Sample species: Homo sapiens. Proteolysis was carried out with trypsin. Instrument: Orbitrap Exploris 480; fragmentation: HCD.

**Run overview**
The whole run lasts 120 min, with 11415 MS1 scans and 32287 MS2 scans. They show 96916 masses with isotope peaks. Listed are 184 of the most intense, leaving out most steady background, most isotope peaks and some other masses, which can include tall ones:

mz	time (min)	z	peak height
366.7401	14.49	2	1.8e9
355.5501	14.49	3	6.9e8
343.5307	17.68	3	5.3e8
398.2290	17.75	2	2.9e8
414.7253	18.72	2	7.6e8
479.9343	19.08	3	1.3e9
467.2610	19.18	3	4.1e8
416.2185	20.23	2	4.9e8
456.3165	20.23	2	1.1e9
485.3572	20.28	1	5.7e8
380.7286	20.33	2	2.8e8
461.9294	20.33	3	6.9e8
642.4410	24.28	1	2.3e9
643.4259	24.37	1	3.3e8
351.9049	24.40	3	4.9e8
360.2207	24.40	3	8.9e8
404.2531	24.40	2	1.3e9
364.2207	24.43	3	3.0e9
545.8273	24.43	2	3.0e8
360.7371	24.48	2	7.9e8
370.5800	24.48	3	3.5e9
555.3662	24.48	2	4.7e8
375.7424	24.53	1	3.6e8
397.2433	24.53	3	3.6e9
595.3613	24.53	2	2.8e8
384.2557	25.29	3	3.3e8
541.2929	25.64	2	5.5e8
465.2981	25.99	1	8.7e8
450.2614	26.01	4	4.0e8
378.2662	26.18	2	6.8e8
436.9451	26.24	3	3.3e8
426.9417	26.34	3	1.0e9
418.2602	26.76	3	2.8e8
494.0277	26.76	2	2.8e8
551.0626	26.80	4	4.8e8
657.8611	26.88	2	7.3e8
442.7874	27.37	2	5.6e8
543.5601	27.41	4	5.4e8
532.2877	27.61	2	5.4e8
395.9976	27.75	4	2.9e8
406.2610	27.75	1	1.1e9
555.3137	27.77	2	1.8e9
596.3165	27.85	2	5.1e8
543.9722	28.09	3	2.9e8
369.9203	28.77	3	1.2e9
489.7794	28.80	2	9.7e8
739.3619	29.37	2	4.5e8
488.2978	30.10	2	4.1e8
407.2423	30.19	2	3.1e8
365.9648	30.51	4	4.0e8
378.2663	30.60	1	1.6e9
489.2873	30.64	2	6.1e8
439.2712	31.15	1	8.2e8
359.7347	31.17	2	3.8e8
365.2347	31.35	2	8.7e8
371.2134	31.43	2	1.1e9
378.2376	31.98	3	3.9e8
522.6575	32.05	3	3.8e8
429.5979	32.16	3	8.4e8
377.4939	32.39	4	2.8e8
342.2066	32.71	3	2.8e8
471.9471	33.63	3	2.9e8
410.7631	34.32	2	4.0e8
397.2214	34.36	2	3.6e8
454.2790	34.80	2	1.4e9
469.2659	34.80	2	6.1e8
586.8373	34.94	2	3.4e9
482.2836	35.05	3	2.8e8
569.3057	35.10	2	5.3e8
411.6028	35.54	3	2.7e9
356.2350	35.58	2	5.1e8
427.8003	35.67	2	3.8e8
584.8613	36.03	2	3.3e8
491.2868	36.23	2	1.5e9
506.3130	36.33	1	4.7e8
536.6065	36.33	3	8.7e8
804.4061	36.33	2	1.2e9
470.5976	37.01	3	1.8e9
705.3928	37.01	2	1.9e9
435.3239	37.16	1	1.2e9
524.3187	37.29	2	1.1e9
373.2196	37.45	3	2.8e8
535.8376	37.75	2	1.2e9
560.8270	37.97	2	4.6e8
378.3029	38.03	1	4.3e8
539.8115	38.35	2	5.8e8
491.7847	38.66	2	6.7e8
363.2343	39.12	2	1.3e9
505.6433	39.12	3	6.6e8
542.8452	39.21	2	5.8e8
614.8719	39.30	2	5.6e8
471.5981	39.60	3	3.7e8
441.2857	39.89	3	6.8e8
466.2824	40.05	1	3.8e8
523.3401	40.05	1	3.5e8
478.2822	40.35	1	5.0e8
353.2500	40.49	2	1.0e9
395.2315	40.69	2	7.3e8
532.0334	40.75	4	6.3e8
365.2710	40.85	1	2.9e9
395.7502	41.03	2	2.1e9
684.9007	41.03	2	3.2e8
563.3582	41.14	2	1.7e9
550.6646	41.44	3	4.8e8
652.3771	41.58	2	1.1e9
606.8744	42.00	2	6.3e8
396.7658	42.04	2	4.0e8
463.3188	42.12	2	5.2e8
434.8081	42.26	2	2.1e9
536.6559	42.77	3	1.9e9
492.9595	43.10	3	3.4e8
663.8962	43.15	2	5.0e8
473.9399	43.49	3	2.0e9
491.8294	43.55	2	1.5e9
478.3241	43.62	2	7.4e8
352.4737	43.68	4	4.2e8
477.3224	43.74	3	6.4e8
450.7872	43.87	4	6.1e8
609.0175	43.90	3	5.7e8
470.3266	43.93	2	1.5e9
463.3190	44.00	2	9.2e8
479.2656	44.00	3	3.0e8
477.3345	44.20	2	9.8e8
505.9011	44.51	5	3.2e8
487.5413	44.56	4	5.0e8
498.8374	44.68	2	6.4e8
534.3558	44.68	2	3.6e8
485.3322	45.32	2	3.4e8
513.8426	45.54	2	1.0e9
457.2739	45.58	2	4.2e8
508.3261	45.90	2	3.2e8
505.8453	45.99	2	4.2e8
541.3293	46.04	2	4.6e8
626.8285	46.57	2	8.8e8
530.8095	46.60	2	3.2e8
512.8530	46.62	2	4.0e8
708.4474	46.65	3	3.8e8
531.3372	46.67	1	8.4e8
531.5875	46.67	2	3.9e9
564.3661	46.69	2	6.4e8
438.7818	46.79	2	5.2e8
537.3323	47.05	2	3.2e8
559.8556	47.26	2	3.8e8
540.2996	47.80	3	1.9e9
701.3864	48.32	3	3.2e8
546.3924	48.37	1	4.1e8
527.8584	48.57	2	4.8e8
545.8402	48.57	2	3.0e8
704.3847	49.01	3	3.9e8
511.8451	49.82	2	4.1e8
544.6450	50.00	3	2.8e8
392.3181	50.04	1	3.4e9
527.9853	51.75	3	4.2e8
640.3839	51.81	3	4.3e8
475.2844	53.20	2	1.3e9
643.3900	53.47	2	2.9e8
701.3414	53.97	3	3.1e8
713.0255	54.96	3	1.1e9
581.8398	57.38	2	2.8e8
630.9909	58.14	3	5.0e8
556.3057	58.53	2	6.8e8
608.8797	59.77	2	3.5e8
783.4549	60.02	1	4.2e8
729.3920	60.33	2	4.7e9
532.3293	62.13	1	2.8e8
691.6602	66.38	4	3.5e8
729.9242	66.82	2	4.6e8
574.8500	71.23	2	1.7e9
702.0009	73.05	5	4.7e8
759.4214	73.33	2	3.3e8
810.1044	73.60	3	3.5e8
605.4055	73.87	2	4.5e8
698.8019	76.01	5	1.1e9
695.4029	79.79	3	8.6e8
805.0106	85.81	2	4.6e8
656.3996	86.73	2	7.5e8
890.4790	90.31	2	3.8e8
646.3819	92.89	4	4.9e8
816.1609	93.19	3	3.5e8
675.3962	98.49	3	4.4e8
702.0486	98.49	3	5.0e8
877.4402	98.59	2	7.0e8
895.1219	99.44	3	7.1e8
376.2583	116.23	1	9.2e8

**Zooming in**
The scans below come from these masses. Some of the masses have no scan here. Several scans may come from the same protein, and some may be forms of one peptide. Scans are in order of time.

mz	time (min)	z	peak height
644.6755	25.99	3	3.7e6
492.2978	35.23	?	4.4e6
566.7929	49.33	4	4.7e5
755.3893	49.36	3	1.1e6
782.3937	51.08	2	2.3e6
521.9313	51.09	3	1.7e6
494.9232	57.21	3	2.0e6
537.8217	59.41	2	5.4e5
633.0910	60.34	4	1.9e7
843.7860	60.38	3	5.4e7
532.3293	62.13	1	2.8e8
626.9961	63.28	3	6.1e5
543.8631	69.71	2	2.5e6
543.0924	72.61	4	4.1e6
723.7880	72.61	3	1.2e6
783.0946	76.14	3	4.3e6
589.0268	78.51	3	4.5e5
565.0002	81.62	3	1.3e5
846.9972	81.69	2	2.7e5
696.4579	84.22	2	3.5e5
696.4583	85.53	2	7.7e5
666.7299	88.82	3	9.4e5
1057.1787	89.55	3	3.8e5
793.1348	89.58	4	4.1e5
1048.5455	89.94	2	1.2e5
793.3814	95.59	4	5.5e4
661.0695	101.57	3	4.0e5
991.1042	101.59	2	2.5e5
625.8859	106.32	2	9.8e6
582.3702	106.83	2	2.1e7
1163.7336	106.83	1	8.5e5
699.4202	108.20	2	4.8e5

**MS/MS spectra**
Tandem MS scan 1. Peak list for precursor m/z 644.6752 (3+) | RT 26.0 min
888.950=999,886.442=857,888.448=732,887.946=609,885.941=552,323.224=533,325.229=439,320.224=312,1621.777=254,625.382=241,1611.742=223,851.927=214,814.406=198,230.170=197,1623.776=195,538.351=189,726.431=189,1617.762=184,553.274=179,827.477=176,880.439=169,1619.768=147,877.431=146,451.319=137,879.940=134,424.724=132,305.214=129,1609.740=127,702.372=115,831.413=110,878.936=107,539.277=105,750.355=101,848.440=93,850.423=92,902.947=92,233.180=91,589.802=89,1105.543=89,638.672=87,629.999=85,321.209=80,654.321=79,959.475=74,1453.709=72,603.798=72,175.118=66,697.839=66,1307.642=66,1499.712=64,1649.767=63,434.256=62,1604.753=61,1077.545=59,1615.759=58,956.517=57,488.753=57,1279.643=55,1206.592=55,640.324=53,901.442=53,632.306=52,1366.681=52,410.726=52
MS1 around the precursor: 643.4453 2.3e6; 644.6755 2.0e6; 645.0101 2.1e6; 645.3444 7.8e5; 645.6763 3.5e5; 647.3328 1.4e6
Fragment matches: 451.319: y1+ +K(+304.21), 538.351: y2+ +S, 625.382: y3+ +S, 726.431: y4+ +T, 827.477: y5+ +T, 956.517: y6+ +E, 434.256: b1+ +(+304.21)-E, 848.440: b4+ +REE, 424.724: b4++, 488.753: b5++ +Q, 1105.543: b6+ +E, 553.274: b6++, 1206.592: b7+ +T, 603.798: b7++, 1307.642: b8+ +T, 654.321: b8++, 697.839: b9++ +S, 702.372: b3-NH3+, 831.413: b4-NH3+, 959.475: b5-NH3+, 1077.545: a6+, 1279.643: a8+, 638.672: precursor-H2O+++, 305.214: whole tag
Candidates, best first:
* (+304.21)-EREEQETTSSK(+304.21), 99%

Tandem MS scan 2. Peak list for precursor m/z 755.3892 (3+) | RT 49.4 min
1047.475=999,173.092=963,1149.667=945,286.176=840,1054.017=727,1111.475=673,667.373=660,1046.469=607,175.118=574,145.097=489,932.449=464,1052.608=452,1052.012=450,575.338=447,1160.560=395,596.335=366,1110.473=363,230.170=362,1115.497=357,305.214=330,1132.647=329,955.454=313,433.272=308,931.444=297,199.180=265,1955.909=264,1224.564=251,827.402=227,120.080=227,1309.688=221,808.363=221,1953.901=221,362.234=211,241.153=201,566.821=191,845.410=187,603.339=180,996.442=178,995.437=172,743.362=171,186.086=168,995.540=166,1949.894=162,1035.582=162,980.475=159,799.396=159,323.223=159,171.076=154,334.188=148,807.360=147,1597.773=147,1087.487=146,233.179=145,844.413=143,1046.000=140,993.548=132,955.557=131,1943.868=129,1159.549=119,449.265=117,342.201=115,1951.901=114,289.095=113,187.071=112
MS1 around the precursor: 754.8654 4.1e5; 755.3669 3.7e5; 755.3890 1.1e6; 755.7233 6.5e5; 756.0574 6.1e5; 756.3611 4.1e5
Fragment matches: 175.118: y1+ +R, 955.557: y5+, 1052.608: y6+ +P, 1149.667: y7+ +P, 575.338: y7++, 1309.688: y8+ +C(+57.02), 1597.773: y10+ +C(+57.02)Q, 799.396: y10++, 362.234: b1+ +(+304.21)-G, 449.265: b2+ +S, 596.335: b3+ +F, 667.373: b4+ +A, 827.402: b5+ +C(+57.02), 955.454: b6+ +Q, 1115.497: b7+ +C(+57.02), 1035.582: y6-NH3+, 1132.647: y7-NH3+, 566.821: y7-NH3++, 120.080: imm(F), 305.214: whole tag
Candidates, best first:
* (+304.21)-GSFAC(+57.02)QC(+57.02)PPGYQK(+304.21)R, 99%

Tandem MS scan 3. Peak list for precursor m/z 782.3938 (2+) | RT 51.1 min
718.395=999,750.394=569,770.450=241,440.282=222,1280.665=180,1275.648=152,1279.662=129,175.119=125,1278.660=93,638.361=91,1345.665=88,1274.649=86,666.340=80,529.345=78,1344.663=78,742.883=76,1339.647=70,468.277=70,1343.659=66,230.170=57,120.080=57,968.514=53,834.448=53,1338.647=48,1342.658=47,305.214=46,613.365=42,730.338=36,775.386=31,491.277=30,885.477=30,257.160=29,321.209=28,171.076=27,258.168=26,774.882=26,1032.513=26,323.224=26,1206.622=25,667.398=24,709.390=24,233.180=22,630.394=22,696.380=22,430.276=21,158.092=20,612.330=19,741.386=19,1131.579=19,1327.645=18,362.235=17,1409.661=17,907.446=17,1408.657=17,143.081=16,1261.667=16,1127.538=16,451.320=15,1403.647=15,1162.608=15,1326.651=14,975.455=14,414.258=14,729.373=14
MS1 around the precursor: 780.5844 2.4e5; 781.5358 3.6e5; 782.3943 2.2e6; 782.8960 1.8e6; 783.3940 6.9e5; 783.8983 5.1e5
Fragment matches: 175.119: y1+ +R, 430.276: y4+ +GVV, 529.345: y5+ +V, 630.394: y6+ +T, 834.448: y8+ +GM(+15.99), 468.277: b1+ +(+304.21)-Y, 730.338: b3+ +M(+15.99)D, 158.092: y1-NH3+, 257.160: y2-NH3+, 613.365: y6-NH3+, 770.450: y8-CH4SO+, 885.477: y9-CH4SO+, 1032.513: y10-CH4SO+, 666.340: b3-CH4SO+, 1127.538: b8-CH4SO+, 440.282: a1+, 750.394: precursor-CH4SO++, 305.214: whole tag
Candidates, best first:
* (+304.21)-YM(+15.99)DGM(+15.99)TVGVVR, 99%

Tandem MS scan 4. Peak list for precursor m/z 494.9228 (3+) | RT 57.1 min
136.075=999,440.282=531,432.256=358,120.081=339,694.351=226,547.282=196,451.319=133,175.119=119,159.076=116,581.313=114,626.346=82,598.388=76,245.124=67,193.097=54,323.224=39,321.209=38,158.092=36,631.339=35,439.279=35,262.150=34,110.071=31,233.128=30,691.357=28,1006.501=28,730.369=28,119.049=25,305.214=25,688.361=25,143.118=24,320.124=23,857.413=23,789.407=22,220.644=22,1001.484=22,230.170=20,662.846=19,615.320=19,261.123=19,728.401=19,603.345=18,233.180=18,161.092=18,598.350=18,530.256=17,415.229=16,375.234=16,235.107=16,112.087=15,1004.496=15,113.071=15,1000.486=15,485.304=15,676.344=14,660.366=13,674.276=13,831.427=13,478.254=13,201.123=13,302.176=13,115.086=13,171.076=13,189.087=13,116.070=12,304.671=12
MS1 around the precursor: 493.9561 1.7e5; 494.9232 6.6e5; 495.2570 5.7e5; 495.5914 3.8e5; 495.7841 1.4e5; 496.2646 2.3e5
Fragment matches: 175.119: y1+ +R, 262.150: y2+ +S, 375.234: y3+ +I, 432.256: y4+ +G, 547.282: y5+ +D, 694.351: y6+ +F, 857.413: y7+ +Y, 626.346: b3+ +(+304.21)-TGY, 789.407: b4+ +Y, 158.092: y1-NH3+, 245.124: y2-NH3+, 415.229: y4-NH3+, 530.256: y5-NH3+, 676.344: y6-H2O+, 598.350: a3+, 201.123: int. IS, 320.124: int. FDG, 112.087: imm(R-NH3), 120.081: imm(F), 136.075: imm(Y), 305.214: whole tag
Candidates, best first:
* (+304.21)-TGYYFDGISR, 99%

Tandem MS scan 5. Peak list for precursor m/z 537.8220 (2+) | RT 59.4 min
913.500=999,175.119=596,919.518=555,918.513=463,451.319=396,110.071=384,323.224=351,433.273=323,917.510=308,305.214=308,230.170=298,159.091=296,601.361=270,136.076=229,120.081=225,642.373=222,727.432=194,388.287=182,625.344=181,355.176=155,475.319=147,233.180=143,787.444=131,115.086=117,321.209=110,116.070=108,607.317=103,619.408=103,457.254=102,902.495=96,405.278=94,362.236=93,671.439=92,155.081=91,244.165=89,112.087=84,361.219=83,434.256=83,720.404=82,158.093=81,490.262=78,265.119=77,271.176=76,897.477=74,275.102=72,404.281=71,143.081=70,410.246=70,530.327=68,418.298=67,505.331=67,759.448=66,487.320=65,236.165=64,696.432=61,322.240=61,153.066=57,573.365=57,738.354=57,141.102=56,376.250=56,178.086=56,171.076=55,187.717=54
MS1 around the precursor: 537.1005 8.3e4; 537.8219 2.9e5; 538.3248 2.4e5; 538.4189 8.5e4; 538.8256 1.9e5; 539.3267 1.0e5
Fragment matches: 175.119: y1+ +R, 642.373: y5+, 362.236: b1+ +(+304.21)-G, 433.273: b2+ +A, 530.327: b3+ +P, 601.361: b4+ +A, 787.444: b5+ +W, 158.093: y1-NH3+, 271.176: y2-NH3+, 457.254: y3-NH3+, 625.344: y5-NH3+, 405.278: a2+, 573.365: a4+, 759.448: a5+, 355.176: int. PAW, 112.087: imm(R-NH3), 159.091: imm(W), 305.214: whole tag
Candidates, best first:
* (+304.21)-GAPAWLR, 80%

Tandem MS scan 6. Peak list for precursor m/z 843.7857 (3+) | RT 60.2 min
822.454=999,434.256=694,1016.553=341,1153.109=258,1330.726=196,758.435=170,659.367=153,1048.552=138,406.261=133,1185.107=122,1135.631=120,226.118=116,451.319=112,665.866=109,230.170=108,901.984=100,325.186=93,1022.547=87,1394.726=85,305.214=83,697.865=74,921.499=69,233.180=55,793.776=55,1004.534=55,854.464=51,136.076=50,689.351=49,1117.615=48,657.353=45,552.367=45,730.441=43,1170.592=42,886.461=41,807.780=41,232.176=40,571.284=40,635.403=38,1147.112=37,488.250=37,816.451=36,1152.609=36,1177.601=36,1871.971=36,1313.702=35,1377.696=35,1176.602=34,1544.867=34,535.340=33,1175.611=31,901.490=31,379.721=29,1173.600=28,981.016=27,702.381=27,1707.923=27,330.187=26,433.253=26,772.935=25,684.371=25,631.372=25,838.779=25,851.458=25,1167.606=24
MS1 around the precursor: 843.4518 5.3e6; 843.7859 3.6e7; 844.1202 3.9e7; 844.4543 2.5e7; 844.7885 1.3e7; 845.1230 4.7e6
Fragment matches: 451.319: y1+ +K(+304.21), 552.367: y2+ +T, 1394.726: y9+, 697.865: y9++, 886.461: y12++ +YTL, 1048.552: y15++ +PQV, 434.256: b1+ +(+304.21)-E, 659.367: b3+ +PQ, 758.435: b4+ +V, 921.499: b5+ +Y, 1022.547: b6+ +T, 1135.631: b7+ +L, 851.458: b12++, 535.340: y2-NH3+, 635.403: y3-CH4SO+, 1330.726: y9-CH4SO+, 1377.696: y9-NH3+, 665.866: y9-CH4SO++, 689.351: y9-NH3++, 1544.867: y11-CH4SO+, 1707.923: y12-CH4SO+, 854.464: y12-CH4SO++, 1016.553: y15-CH4SO++, 1004.534: b6-H2O+, 1117.615: b7-H2O+, 406.261: a1+, 631.372: a3+, 730.441: a4+, 822.454: precursor-CH4SO+++, 325.186: int. PQV, 488.250: int. PQVY, 702.381: int. PQVYTL, 136.076: imm(Y), 305.214: whole tag
Candidates, best first:
* (+304.21)-EPQVYTLPPSREEM(+15.99)TK(+304.21), 99%

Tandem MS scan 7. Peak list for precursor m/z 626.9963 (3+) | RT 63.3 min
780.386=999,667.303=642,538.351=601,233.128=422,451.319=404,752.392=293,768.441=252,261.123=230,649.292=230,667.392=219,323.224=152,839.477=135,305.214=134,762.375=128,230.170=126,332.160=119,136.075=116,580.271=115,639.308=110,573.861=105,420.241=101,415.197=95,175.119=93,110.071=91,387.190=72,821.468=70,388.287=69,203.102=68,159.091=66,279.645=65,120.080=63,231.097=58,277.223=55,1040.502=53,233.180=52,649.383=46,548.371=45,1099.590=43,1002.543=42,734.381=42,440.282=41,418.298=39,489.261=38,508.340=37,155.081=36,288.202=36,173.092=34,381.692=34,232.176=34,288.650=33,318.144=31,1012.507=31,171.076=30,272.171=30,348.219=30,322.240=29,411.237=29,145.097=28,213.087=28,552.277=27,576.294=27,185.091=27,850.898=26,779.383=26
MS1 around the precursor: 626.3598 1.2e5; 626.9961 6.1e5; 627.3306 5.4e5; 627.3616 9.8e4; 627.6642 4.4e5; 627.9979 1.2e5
Fragment matches: 451.319: y1+ +K(+304.21), 538.351: y2+ +S, 667.392: y3+ +E, 768.441: y4+ +T, 839.477: y5+ +A, 1002.543: y6+ +Y, 1099.590: y7+ +P, 420.241: b1+ +(+304.21)-D, 580.271: b2+ +C(+57.02), 667.303: b3+ +S, 780.386: b4+ +L, 1040.502: b6+ +PY, 649.383: y3-H2O+, 821.468: y5-H2O+, 411.237: y5-H2O++, 649.292: b3-H2O+, 762.375: b4-H2O+, 552.277: a2+, 639.308: a3+, 752.392: a4+, 1012.507: a6+, 145.097: int. AT-CO, 155.081: int. AT-H2O, 173.092: int. AT, 203.102: int. TE-CO, 213.087: int. TE-H2O, 231.097: int. TE, 233.128: int. PY-CO, 261.123: int. PY, 332.160: int. PYA, 136.075: imm(Y), 305.214: whole tag
Candidates, best first:
* (+304.21)-DC(+57.02)SLPYATESK(+304.21), 99%

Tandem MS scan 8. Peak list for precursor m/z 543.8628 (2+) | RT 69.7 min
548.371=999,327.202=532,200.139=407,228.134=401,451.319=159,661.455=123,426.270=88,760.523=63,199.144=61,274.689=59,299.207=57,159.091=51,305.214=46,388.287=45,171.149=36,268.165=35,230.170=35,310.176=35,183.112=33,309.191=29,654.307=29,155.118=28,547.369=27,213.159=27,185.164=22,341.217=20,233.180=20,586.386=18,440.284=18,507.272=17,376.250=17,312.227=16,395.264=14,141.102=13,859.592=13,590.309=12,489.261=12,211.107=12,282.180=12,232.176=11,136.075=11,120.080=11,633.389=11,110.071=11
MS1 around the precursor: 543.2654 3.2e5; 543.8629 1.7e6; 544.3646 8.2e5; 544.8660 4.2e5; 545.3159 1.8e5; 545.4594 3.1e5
Fragment matches: 451.319: y1+ +K(+304.21), 548.371: y2+ +P, 661.455: y3+ +I, 760.523: y4+ +V, 859.592: y5+ +V, 228.134: b2+ +NL, 327.202: b3+ +V, 426.270: b4+ +V, 211.107: b2-NH3+, 309.191: b3-H2O+, 310.176: b3-NH3+, 200.139: a2+, 299.207: a3+, 171.149: int. VV-CO, 185.164: int. LV-CO, 199.144: int. VV, 213.159: int. LV, 312.227: int. LVV, 305.214: whole tag
Candidates, best first:
* NLVVIPK(+304.21), 98%

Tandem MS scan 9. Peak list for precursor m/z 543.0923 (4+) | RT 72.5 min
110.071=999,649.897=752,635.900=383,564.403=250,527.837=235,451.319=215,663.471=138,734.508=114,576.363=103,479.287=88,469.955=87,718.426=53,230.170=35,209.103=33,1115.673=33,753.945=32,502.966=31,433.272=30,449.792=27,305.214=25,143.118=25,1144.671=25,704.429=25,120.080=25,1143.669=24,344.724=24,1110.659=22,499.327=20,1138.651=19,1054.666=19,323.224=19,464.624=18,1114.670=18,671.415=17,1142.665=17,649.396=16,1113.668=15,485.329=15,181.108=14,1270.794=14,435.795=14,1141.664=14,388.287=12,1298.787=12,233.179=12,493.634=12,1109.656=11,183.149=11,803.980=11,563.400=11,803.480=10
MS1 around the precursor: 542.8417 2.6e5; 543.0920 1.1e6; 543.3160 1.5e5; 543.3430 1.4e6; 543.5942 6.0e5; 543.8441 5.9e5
Fragment matches: 451.319: y1+ +K(+304.21), 564.403: y2+ +L, 663.471: y3+ +V, 734.508: y4+ +A, 433.272: b1+ +(+304.21)-Q, 344.724: b3++ +VR, 449.792: b5++ +PI, 499.327: b6++ +V, 1054.666: b7+ +G, 527.837: b7++, 576.363: b8++ +P, 1298.787: b9+ +F, 649.897: b9++, 718.426: b10++ +H, 479.287: b10+++, 753.945: b11++ +A, 502.966: b11+++, 803.480: b12++ +V, 671.415: b3-NH3+, 1270.794: a9+, 181.108: int. HA-CO, 209.103: int. HA, 110.071: imm(H), 120.080: imm(F), 305.214: whole tag, 803.980: b12++ iso1
Candidates, best first:
* (+304.21)-QVRPIVGPFHAVLK(+304.21), 99%

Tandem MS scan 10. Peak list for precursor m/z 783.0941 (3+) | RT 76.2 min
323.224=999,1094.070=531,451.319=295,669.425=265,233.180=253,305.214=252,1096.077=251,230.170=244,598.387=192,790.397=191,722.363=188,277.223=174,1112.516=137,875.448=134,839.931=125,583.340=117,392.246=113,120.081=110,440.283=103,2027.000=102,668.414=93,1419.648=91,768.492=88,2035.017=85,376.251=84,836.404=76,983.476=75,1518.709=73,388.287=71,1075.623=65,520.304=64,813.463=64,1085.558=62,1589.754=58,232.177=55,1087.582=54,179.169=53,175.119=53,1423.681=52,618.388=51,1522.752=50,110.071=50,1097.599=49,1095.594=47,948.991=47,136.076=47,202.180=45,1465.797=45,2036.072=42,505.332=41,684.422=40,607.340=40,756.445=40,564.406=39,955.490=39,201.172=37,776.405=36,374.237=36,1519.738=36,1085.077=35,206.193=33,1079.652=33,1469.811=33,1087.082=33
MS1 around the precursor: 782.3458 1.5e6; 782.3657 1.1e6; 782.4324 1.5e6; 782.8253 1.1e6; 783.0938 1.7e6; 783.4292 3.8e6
Fragment matches: nothing assigned
Candidates, best first: unknown

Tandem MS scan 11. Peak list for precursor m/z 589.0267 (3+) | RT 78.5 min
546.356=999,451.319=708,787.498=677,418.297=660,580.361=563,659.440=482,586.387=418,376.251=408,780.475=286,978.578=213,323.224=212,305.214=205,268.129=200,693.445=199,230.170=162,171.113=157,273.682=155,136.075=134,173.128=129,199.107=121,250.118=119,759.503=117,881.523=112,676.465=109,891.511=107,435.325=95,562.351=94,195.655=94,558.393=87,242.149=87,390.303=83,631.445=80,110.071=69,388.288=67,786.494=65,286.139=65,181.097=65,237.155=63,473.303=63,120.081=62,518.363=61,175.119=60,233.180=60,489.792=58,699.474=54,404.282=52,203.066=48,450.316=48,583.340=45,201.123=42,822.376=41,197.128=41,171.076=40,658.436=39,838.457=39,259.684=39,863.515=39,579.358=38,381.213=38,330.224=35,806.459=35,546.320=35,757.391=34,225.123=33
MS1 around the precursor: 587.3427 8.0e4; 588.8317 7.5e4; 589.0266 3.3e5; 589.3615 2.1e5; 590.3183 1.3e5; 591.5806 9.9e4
Fragment matches: 451.319: y1+ +K(+304.21), 580.361: y2+ +E, 693.445: y3+ +I, 780.475: y4+ +S, 881.523: y5+ +T, 978.578: y6+ +P, 489.792: y6++, 418.297: b1+ +(+304.21)-I, 546.356: b2+ +Q, 659.440: b3+ +L, 787.498: b4+ +Q, 562.351: y2-H2O+, 863.515: y5-H2O+, 390.303: a1+, 518.363: a2+, 631.445: a3+, 759.503: a4+, 171.113: int. PT-CO, 173.128: int. SI-CO, 181.097: int. PT-H2O, 199.107: int. PT, 201.123: int. SI, 242.149: int. QL, 268.129: int. PTS-H2O, 286.139: int. PTS, 305.214: whole tag
Candidates, best first:
* (+304.21)-IQLQPTSIEK(+304.21), 99%

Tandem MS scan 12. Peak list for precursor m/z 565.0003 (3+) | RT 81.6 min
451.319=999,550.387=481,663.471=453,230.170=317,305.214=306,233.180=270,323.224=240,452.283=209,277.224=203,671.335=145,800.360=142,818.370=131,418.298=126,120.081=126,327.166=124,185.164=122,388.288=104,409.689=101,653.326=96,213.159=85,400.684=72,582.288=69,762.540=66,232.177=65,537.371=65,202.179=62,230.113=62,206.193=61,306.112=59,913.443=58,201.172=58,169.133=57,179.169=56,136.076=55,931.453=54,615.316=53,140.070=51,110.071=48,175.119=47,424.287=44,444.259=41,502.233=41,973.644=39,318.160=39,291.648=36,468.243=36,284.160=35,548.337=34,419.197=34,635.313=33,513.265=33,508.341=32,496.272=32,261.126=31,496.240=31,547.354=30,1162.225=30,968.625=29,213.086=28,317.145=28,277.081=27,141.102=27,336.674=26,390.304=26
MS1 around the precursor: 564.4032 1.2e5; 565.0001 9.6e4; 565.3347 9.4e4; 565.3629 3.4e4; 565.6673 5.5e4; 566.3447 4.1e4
Fragment matches: 451.319: y1+ +K(+304.21), 550.387: y2+ +V, 663.471: y3+ +L, 762.540: y4+ +V, 547.354: y7++ +AM(+15.99)L, 230.113: b2+ +QT, 317.145: b3+ +S, 513.265: b5+ +PV, 671.335: b7+ +SA, 818.370: b8+ +M(+15.99), 931.453: b9+ +L, 213.086: b2-NH3+, 496.240: b5-NH3+, 582.288: b6-H2O+, 653.326: b7-H2O+, 800.360: b8-H2O+, 913.443: b9-H2O+, 185.164: int. LV-CO, 213.159: int. LV, 261.126: int. M(+15.99)L, 284.160: int. SPV, 306.112: int. SAM(+15.99), 419.197: int. SAM(+15.99)L, 502.233: int. PVSAM(+15.99), 615.316: int. PVSAM(+15.99)L, 305.214: whole tag
Candidates, best first:
* QTSPVSAM(+15.99)LVLVK(+304.21), 99%

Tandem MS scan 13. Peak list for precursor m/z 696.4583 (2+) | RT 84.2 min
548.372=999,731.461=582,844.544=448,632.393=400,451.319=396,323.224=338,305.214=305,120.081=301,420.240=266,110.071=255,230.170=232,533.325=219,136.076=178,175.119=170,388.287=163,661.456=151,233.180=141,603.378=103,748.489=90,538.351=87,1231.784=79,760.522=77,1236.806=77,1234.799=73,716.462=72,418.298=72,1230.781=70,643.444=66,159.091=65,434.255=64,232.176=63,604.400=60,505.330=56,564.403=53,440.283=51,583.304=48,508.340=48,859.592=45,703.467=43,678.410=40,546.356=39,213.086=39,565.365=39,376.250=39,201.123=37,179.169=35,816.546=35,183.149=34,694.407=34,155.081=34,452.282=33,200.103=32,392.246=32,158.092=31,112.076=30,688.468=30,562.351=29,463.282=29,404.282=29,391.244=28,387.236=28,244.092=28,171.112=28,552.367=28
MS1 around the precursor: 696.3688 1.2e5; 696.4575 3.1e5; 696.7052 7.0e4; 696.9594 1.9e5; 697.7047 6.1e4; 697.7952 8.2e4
Against scan 8, the neutral mass is about 305.19 Da heavier. The peaks in common include scan 8's y1+, y2+, y3+, y4+ and y5+. Shifted by that mass: that scan's b2+ to 533.325, b3+ to 632.393, b4+ to 731.461.
Fragment matches: 451.319: y1+ +K(+304.21), 548.372: y2+ +P, 661.456: y3+ +I, 760.522: y4+ +V, 859.592: y5+ +V, 420.240: b1+ +(+304.21)-N(+0.98), 533.325: b2+ +L, 632.393: b3+ +V, 731.461: b4+ +V, 844.544: b5+ +I, 643.444: y3-H2O+, 392.246: a1+, 505.330: a2+, 604.400: a3+, 703.467: a4+, 816.546: a5+, 305.214: whole tag
Candidates, best first:
* (+304.21)-N(+0.98)LVVIPK(+304.21), 99%

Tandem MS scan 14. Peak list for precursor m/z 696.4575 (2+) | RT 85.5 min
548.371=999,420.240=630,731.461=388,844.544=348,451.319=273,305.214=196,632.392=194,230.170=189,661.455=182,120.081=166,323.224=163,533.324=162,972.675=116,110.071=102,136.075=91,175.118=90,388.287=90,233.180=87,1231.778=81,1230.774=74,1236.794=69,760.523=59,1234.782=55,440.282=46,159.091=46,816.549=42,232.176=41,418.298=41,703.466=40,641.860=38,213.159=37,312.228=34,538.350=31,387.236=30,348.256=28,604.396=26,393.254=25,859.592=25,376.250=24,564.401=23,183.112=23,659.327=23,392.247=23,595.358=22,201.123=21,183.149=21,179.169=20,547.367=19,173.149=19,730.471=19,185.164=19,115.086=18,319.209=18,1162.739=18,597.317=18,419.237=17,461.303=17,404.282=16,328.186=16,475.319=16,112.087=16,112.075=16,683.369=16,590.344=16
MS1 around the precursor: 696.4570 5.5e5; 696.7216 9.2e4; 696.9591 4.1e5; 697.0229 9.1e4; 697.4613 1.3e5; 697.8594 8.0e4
Same precursor as scan 13. The peaks in common include that scan's b3+, b4+, b5+, y1+, y2+, y3+, y4+ and y5+.
Fragment matches: 451.319: y1+ +K(+304.21), 548.371: y2+ +P, 661.455: y3+ +I, 760.523: y4+ +V, 859.592: y5+ +V, 972.675: y6+ +L, 420.240: b1+ +(+304.21)-N(+0.98), 533.324: b2+ +L, 632.392: b3+ +V, 731.461: b4+ +V, 844.544: b5+ +I, 392.247: a1+, 604.396: a3+, 703.466: a4+, 816.549: a5+, 185.164: int. LV-CO, 213.159: int. LV, 312.228: int. LVV, 305.214: whole tag
Candidates, best first:
* (+304.21)-N(+0.98)LVVIPK(+304.21), 99%

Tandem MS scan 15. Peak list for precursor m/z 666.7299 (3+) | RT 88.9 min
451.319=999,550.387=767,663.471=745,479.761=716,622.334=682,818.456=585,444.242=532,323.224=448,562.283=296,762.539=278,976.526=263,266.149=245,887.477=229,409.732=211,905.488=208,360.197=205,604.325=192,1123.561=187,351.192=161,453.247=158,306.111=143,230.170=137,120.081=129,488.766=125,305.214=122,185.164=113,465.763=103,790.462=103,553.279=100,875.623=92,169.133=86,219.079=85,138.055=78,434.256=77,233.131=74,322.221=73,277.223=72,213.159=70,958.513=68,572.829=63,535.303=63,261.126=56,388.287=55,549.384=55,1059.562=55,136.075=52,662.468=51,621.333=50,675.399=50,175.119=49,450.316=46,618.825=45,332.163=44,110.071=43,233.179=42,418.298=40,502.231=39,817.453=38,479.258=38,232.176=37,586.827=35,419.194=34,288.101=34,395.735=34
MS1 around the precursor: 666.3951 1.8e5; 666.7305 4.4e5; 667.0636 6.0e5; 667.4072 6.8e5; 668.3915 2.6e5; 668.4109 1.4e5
Against scan 12, this peptide measures about 305.19 Da heavier. The peaks in common include scan 12's y1+, y2+, y3+ and y4+. Shifted by that mass: that scan's b2+ to 535.303, b3+ to 622.334, b5+ to 818.456, b7+ to 976.526, b8+ to 1123.561.
Fragment matches: 451.319: y1+ +K(+304.21), 550.387: y2+ +V, 663.471: y3+ +L, 762.539: y4+ +V, 875.623: y5+ +L, 434.256: b1+ +(+304.21)-Q(+0.98), 535.303: b2+ +T, 622.334: b3+ +S, 818.456: b5+ +PV, 905.488: b6+ +S, 976.526: b7+ +A, 1123.561: b8+ +M(+15.99), 604.325: b3-H2O+, 887.477: b6-H2O+, 958.513: b7-H2O+, 1059.562: b8-CH4SO+, 790.462: a5+, 185.164: int. LV-CO, 213.159: int. LV, 219.079: int. AM(+15.99), 233.131: int. M(+15.99)L-CO, 261.126: int. M(+15.99)L, 288.101: int. SAM(+15.99)-H2O, 306.111: int. SAM(+15.99), 332.163: int. AM(+15.99)L, 360.197: int. M(+15.99)LV, 419.194: int. SAM(+15.99)L, 502.231: int. PVSAM(+15.99), 305.214: whole tag
Candidates, best first:
* (+304.21)-Q(+0.98)TSPVSAM(+15.99)LVLVK(+304.21), 99%

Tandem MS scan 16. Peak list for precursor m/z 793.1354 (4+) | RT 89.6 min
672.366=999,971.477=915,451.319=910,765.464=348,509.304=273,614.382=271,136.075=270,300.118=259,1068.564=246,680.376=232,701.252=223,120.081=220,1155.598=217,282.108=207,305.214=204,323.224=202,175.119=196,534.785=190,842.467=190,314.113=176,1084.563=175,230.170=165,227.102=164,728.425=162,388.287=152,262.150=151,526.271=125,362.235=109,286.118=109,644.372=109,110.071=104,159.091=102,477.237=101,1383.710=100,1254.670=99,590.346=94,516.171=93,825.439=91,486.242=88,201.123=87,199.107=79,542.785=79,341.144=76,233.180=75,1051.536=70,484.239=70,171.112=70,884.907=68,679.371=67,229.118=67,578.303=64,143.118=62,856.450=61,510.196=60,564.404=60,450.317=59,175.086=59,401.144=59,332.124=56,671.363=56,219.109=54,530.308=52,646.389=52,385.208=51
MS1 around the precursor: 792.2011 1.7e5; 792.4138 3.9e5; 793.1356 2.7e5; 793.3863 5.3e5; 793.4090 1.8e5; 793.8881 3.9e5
Fragment matches: 451.319: y1+ +K(+304.21), 614.382: y2+ +Y, 728.425: y3+ +N, 842.467: y4+ +N, 1068.564: y6+ +PE, 534.785: y6++, 362.235: b1+ +(+304.21)-G, 509.304: b2+ +F, 672.366: b3+ +Y, 856.450: b5+ +PS, 971.477: b6+ +D, 1084.563: b7+ +I, 825.439: y4-NH3+, 1051.536: y6-NH3+, 526.271: y6-NH3++, 644.372: a3+, 199.107: int. PE-CO, 201.123: int. IS, 227.102: int. PE, 229.118: int. DI, 282.108: int. PSD-H2O, 300.118: int. PSD, 341.144: int. PEN, 120.081: imm(F), 136.075: imm(Y), 159.091: imm(W), 305.214: whole tag
Candidates, best first:
* (+304.21)-GFYPSDISVEWESN(+0.98)GQPENNYK(+304.21), 85%

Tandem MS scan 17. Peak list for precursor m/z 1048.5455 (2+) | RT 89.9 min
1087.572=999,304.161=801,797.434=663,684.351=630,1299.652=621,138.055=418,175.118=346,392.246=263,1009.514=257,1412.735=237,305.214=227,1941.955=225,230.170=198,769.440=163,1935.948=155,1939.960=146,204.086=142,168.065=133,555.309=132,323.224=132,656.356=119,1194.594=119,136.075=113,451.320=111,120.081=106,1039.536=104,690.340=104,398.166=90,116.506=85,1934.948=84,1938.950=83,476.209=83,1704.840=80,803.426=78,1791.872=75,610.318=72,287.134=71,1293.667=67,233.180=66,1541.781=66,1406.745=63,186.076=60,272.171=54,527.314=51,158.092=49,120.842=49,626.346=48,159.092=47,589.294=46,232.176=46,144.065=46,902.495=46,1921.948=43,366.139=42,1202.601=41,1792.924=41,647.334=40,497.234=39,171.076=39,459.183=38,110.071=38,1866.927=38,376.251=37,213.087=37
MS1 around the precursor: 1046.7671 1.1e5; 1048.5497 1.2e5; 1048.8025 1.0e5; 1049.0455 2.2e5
Fragment matches: nothing assigned
Candidates, best first: no reliable match

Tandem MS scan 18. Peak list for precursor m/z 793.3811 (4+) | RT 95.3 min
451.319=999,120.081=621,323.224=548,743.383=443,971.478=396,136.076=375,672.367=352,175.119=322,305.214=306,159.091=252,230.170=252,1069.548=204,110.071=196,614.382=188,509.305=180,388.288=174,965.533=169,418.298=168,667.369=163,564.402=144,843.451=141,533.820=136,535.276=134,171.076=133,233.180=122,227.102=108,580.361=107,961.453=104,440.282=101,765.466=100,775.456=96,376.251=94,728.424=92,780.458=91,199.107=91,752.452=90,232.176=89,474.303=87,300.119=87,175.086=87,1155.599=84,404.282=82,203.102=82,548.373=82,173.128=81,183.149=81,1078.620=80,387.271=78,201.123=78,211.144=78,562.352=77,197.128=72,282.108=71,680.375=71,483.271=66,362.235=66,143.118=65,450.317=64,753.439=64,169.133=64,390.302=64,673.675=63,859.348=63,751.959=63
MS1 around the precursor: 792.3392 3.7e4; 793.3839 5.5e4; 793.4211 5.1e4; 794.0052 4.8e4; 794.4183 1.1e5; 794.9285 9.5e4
Relative to scan 16, this peptide measures about 0.98 Da heavier. Shared peaks include scan 16's b1+, b2+, b3+, b6+, y1+, y2+ and y3+. Shifted by that mass, divided by the ion's charge: that scan's y4+ to 843.451, y6+ to 1069.548, y6++ to 535.276.
Fragment matches: 451.319: y1+ +K(+304.21), 614.382: y2+ +Y, 728.424: y3+ +N, 843.451: y4+ +N(+0.98), 1069.548: y6+ +PE, 535.276: y6++, 362.235: b1+ +(+304.21)-G, 509.305: b2+ +F, 672.367: b3+ +Y, 971.478: b6+ +PSD, 282.108: int. PSD-H2O, 300.119: int. PSD, 120.081: imm(F), 136.076: imm(Y), 159.091: imm(W), 305.214: whole tag
Candidates, best first:
* (+304.21)-GFYPSDISVEWESN(+0.98)GQPEN(+0.98)NYK(+304.21), 70%
* (+304.21)-GFYPSDISVEWESNGQ(+0.98)PEN(+0.98)NYK(+304.21), 5%
Positional isomers that this scan does not fully resolve.

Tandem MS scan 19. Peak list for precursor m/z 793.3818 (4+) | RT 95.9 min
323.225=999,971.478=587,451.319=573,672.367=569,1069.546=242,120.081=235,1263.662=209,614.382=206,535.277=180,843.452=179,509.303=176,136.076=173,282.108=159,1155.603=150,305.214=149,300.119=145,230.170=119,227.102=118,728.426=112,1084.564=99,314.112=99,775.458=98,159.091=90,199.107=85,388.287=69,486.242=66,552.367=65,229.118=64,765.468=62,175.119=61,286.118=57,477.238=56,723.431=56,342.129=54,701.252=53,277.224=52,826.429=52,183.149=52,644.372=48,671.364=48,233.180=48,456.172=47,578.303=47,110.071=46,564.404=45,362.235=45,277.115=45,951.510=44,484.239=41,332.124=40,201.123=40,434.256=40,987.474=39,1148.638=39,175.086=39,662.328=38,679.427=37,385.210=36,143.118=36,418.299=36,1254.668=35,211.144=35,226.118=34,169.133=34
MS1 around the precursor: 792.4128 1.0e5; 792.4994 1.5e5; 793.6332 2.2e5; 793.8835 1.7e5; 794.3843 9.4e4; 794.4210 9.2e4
Against scan 16, the neutral mass is about 0.99 Da heavier. Recurring here: that scan's b1+, b2+, b3+, b6+, b7+, y1+, y2+ and y3+. Shifted by that mass, divided by the ion's charge: scan 16's y4+ to 843.452, y6+ to 1069.546, y6++ to 535.277.
Fragment matches: 451.319: y1+ +K(+304.21), 614.382: y2+ +Y, 728.426: y3+ +N, 843.452: y4+ +N(+0.98), 1069.546: y6+ +PE, 535.277: y6++, 362.235: b1+ +(+304.21)-G, 509.303: b2+ +F, 672.367: b3+ +Y, 971.478: b6+ +PSD, 1084.564: b7+ +I, 826.429: y4-NH3+, 644.372: a3+, 199.107: int. PE-CO, 201.123: int. IS, 226.118: int. QP, 227.102: int. PE, 229.118: int. DI, 282.108: int. PSD-H2O, 300.119: int. PSD, 342.129: int. PEN(+0.98), 456.172: int. PEN(+0.98)N, 120.081: imm(F), 136.076: imm(Y), 159.091: imm(W), 305.214: whole tag
Candidates, best first:
* (+304.21)-GFYPSDISVEWESN(+0.98)GQPEN(+0.98)NYK(+304.21), 70%
* (+304.21)-GFYPSDISVEWESNGQ(+0.98)PEN(+0.98)NYK(+304.21), 5%
Positional isomers that this scan does not fully resolve.

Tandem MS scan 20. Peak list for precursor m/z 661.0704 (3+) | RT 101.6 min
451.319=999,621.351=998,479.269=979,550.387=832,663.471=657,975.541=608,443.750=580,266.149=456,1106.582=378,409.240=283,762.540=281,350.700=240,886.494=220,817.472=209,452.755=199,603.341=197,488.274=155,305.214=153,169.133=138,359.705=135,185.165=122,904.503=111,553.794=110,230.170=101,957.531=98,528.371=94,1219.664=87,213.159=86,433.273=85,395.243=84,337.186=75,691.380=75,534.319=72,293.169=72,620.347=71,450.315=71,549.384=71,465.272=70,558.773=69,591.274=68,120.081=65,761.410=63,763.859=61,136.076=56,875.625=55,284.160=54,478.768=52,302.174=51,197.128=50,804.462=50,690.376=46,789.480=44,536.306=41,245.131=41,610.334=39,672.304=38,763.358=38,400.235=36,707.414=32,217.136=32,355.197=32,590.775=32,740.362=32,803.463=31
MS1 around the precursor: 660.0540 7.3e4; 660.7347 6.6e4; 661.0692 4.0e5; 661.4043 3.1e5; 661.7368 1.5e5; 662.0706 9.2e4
Relative to scan 12, this peptide measures about 288.21 Da heavier. The peaks in common include that scan's y1+, y2+, y3+ and y4+. Shifted by that mass: that scan's b8+ to 1106.582, b9+ to 1219.664.
Fragment matches: 451.319: y1+ +K(+304.21), 550.387: y2+ +V, 663.471: y3+ +L, 762.540: y4+ +V, 875.625: y5+ +L, 433.273: b1+ +(+304.21)-Q, 534.319: b2+ +T, 621.351: b3+ +S, 817.472: b5+ +PV, 904.503: b6+ +S, 975.541: b7+ +A, 1106.582: b8+ +M, 1219.664: b9+ +L, 603.341: b3-H2O+, 886.494: b6-H2O+, 957.531: b7-H2O+, 789.480: a5+, 169.133: int. PV-CO, 185.165: int. LV-CO, 197.128: int. PV, 213.159: int. LV, 217.136: int. ML-CO, 245.131: int. ML, 266.149: int. SPV-H2O, 284.160: int. SPV, 355.197: int. PVSA, 305.214: whole tag
Candidates, best first:
* (+304.21)-QTSPVSAMLVLVK(+304.21), 99%

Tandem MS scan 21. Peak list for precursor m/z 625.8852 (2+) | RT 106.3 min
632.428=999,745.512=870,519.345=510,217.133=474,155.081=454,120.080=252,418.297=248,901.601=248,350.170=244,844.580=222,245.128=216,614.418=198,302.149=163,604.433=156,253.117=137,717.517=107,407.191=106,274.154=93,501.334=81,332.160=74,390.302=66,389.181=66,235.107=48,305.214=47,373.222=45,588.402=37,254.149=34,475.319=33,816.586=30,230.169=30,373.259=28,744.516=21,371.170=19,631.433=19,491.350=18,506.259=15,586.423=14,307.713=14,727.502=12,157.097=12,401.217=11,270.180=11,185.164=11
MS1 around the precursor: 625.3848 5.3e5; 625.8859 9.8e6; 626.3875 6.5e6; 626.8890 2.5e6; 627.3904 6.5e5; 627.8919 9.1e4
Fragment matches: 253.117: y2+ +FS, 350.170: y3+ +P, 407.191: y4+ +G, 506.259: y5+ +V, 418.297: b1+ +(+304.21)-L, 519.345: b2+ +T, 632.428: b3+ +I, 745.512: b4+ +I, 844.580: b5+ +V, 901.601: b6+ +G, 235.107: y2-H2O+, 332.160: y3-H2O+, 389.181: y4-H2O+, 501.334: b2-H2O+, 614.418: b3-H2O+, 727.502: b4-H2O+, 390.302: a1+, 491.350: a2+, 604.433: a3+, 717.517: a4+, 816.586: a5+, 155.081: int. GP, 157.097: int. VG, 217.133: int. PF-CO, 245.128: int. PF, 254.149: int. VGP, 270.180: int. IVG, 302.149: int. GPF, 401.217: int. VGPF, 120.080: imm(F), 305.214: whole tag
Candidates, best first:
* (+304.21)-LTIIVGPFS, 99%

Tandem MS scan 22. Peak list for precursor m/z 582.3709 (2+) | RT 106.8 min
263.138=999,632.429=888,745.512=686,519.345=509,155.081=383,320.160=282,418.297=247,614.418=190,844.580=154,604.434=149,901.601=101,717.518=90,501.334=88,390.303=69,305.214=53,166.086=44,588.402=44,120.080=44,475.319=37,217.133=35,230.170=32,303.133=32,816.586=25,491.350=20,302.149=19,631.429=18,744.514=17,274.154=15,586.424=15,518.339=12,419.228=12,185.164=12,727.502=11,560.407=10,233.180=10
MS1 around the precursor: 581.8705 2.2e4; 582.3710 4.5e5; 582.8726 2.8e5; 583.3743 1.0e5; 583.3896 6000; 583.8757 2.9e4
Compared with scan 21, this peptide measures about 87.03 Da lighter. The peaks in common include scan 21's b1+, b2+, b3+, b4+, b5+ and b6+. Shifted by that mass: scan 21's y2+ to 166.086 (y1+ here), y3+ to 263.138 (y2+ here), y4+ to 320.160 (y3+ here), y5+ to 419.228 (y4+ here).
Fragment matches: 166.086: y1+ +F, 263.138: y2+ +P, 320.160: y3+ +G, 419.228: y4+ +V, 418.297: b1+ +(+304.21)-L, 519.345: b2+ +T, 632.429: b3+ +I, 745.512: b4+ +I, 844.580: b5+ +V, 901.601: b6+ +G, 302.149: y3-H2O+, 501.334: b2-H2O+, 614.418: b3-H2O+, 727.502: b4-H2O+, 390.303: a1+, 491.350: a2+, 604.434: a3+, 717.518: a4+, 816.586: a5+, 155.081: int. GP, 120.080: imm(F), 305.214: whole tag
Candidates, best first:
* (+304.21)-LTIIVGPF, 98%

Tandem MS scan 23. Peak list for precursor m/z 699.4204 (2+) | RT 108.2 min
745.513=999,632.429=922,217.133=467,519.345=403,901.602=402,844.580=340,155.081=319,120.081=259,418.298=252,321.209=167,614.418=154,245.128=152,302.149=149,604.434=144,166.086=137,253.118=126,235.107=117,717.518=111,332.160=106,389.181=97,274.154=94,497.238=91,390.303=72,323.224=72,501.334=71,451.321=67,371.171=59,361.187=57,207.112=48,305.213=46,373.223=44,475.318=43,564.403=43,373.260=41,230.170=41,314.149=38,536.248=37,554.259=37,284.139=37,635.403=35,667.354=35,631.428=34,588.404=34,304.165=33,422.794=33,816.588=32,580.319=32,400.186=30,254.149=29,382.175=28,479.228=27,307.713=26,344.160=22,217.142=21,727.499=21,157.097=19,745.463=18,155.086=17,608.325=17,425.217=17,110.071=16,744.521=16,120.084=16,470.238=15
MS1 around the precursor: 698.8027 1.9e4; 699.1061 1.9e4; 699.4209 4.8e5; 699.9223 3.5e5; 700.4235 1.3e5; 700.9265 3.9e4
Against scan 21, this peptide measures about 147.07 Da heavier. The peaks in common include scan 21's b1+, b2+, b3+, b4+, b5+ and b6+. Shifted by that mass: that scan's y2+ to 400.186 (y3+ here), y3+ to 497.238 (y4+ here), y4+ to 554.259 (y5+ here).
Fragment matches: 166.086: y1+ +F, 253.118: y2+ +S, 400.186: y3+ +F, 497.238: y4+ +P, 554.259: y5+ +G, 418.298: b1+ +(+304.21)-L, 519.345: b2+ +T, 632.429: b3+ +I, 745.513: b4+ +I, 844.580: b5+ +V, 901.602: b6+ +G, 235.107: y2-H2O+, 382.175: y3-H2O+, 479.228: y4-H2O+, 536.248: y5-H2O+, 501.334: b2-H2O+, 614.418: b3-H2O+, 727.499: b4-H2O+, 390.303: a1+, 604.434: a3+, 717.518: a4+, 816.588: a5+, 155.081: int. GP, 157.097: int. VG, 217.133: int. PF-CO, 245.128: int. PF, 254.149: int. VGP, 302.149: int. GPF, 314.149: int. PFS-H2O, 332.160: int. PFS, 389.181: int. GPFS, 120.081: imm(F), 305.213: whole tag
Candidates, best first:
* (+304.21)-LTIIVGPFSF, 99%

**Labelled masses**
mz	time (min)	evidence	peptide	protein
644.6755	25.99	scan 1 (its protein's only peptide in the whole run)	(+304.21)-EREEQETTSSK(+304.21)	TPR (rests on one peptide)
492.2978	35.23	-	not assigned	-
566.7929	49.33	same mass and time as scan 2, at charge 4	(+304.21)-GSFAC(+57.02)QC(+57.02)PPGYQK(+304.21)R	EFEMP1
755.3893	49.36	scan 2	(+304.21)-GSFAC(+57.02)QC(+57.02)PPGYQK(+304.21)R	EFEMP1
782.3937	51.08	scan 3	(+304.21)-YM(+15.99)DGM(+15.99)TVGVVR	FBLN1
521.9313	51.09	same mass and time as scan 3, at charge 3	(+304.21)-YM(+15.99)DGM(+15.99)TVGVVR	FBLN1
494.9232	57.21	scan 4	(+304.21)-TGYYFDGISR	FBLN1
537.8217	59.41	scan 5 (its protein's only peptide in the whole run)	(+304.21)-GAPAWLR (uncertain)	CHST7, if the peptide is right (rests on one peptide)
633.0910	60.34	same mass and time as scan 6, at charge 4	(+304.21)-EPQVYTLPPSREEM(+15.99)TK(+304.21)	IGHG2 (or a close relative)
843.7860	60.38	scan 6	(+304.21)-EPQVYTLPPSREEM(+15.99)TK(+304.21)	IGHG2 (or a close relative)
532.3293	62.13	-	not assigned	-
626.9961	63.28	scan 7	(+304.21)-DC(+57.02)SLPYATESK(+304.21)	FBLN1
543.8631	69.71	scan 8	NLVVIPK(+304.21)	AKR1B1
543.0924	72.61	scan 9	(+304.21)-QVRPIVGPFHAVLK(+304.21)	FBLN1
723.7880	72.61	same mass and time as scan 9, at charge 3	(+304.21)-QVRPIVGPFHAVLK(+304.21)	FBLN1
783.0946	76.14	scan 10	not assigned	-
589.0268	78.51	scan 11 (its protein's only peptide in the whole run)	(+304.21)-IQLQPTSIEK(+304.21)	GMPPB (rests on one peptide)
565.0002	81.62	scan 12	QTSPVSAM(+15.99)LVLVK(+304.21)	EFEMP1
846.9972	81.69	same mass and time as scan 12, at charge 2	QTSPVSAM(+15.99)LVLVK(+304.21)	EFEMP1
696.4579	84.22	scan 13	(+304.21)-N(+0.98)LVVIPK(+304.21)	AKR1B1
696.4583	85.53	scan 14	(+304.21)-N(+0.98)LVVIPK(+304.21)	AKR1B1
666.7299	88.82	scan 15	(+304.21)-Q(+0.98)TSPVSAM(+15.99)LVLVK(+304.21)	EFEMP1
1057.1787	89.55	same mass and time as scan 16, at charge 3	(+304.21)-GFYPSDISVEWESN(+0.98)GQPENNYK(+304.21)	IGHG2
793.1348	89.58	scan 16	(+304.21)-GFYPSDISVEWESN(+0.98)GQPENNYK(+304.21)	IGHG2
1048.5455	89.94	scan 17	not assigned	-
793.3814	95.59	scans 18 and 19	(+304.21)-GFYPSDISVEWESN(+0.98)GQPEN(+0.98)NYK(+304.21) (uncertain)	IGHG2, if the peptide is right
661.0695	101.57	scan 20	(+304.21)-QTSPVSAMLVLVK(+304.21)	EFEMP1
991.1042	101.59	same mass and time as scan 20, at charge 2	(+304.21)-QTSPVSAMLVLVK(+304.21)	EFEMP1
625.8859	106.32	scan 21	(+304.21)-LTIIVGPFS	EFEMP1
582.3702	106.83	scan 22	(+304.21)-LTIIVGPF	EFEMP1 (or a close relative)
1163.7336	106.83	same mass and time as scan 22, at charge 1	(+304.21)-LTIIVGPF	EFEMP1 (or a close relative)
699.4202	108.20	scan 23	(+304.21)-LTIIVGPFSF	EFEMP1

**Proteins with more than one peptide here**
- Scans 2, 12, 15, 20, 21, 22 and 23: 5 peptides of EGF-containing fibulin-like extracellular matrix protein 1 (EFEMP1, Q12805). These scans cover residues 195-208, 441-453 and 484-493 of its 493 residues. 1 of the peptides could also come from a close relative.
- Scans 3, 4, 7 and 9: 4 peptides of Fibulin-1 (FBLN1, P23142). These scans cover residues 49-59, 386-395 and 651-675 of its 703 residues.
- Scans 6 and 16: 2 peptides of Immunoglobulin heavy constant gamma 2 (IGHG2, P01859). These scans cover residues 224-239 and 250-271 of its 395 residues. 1 of the peptides could also come from a close relative. Scans 18 and 19 may belong here too.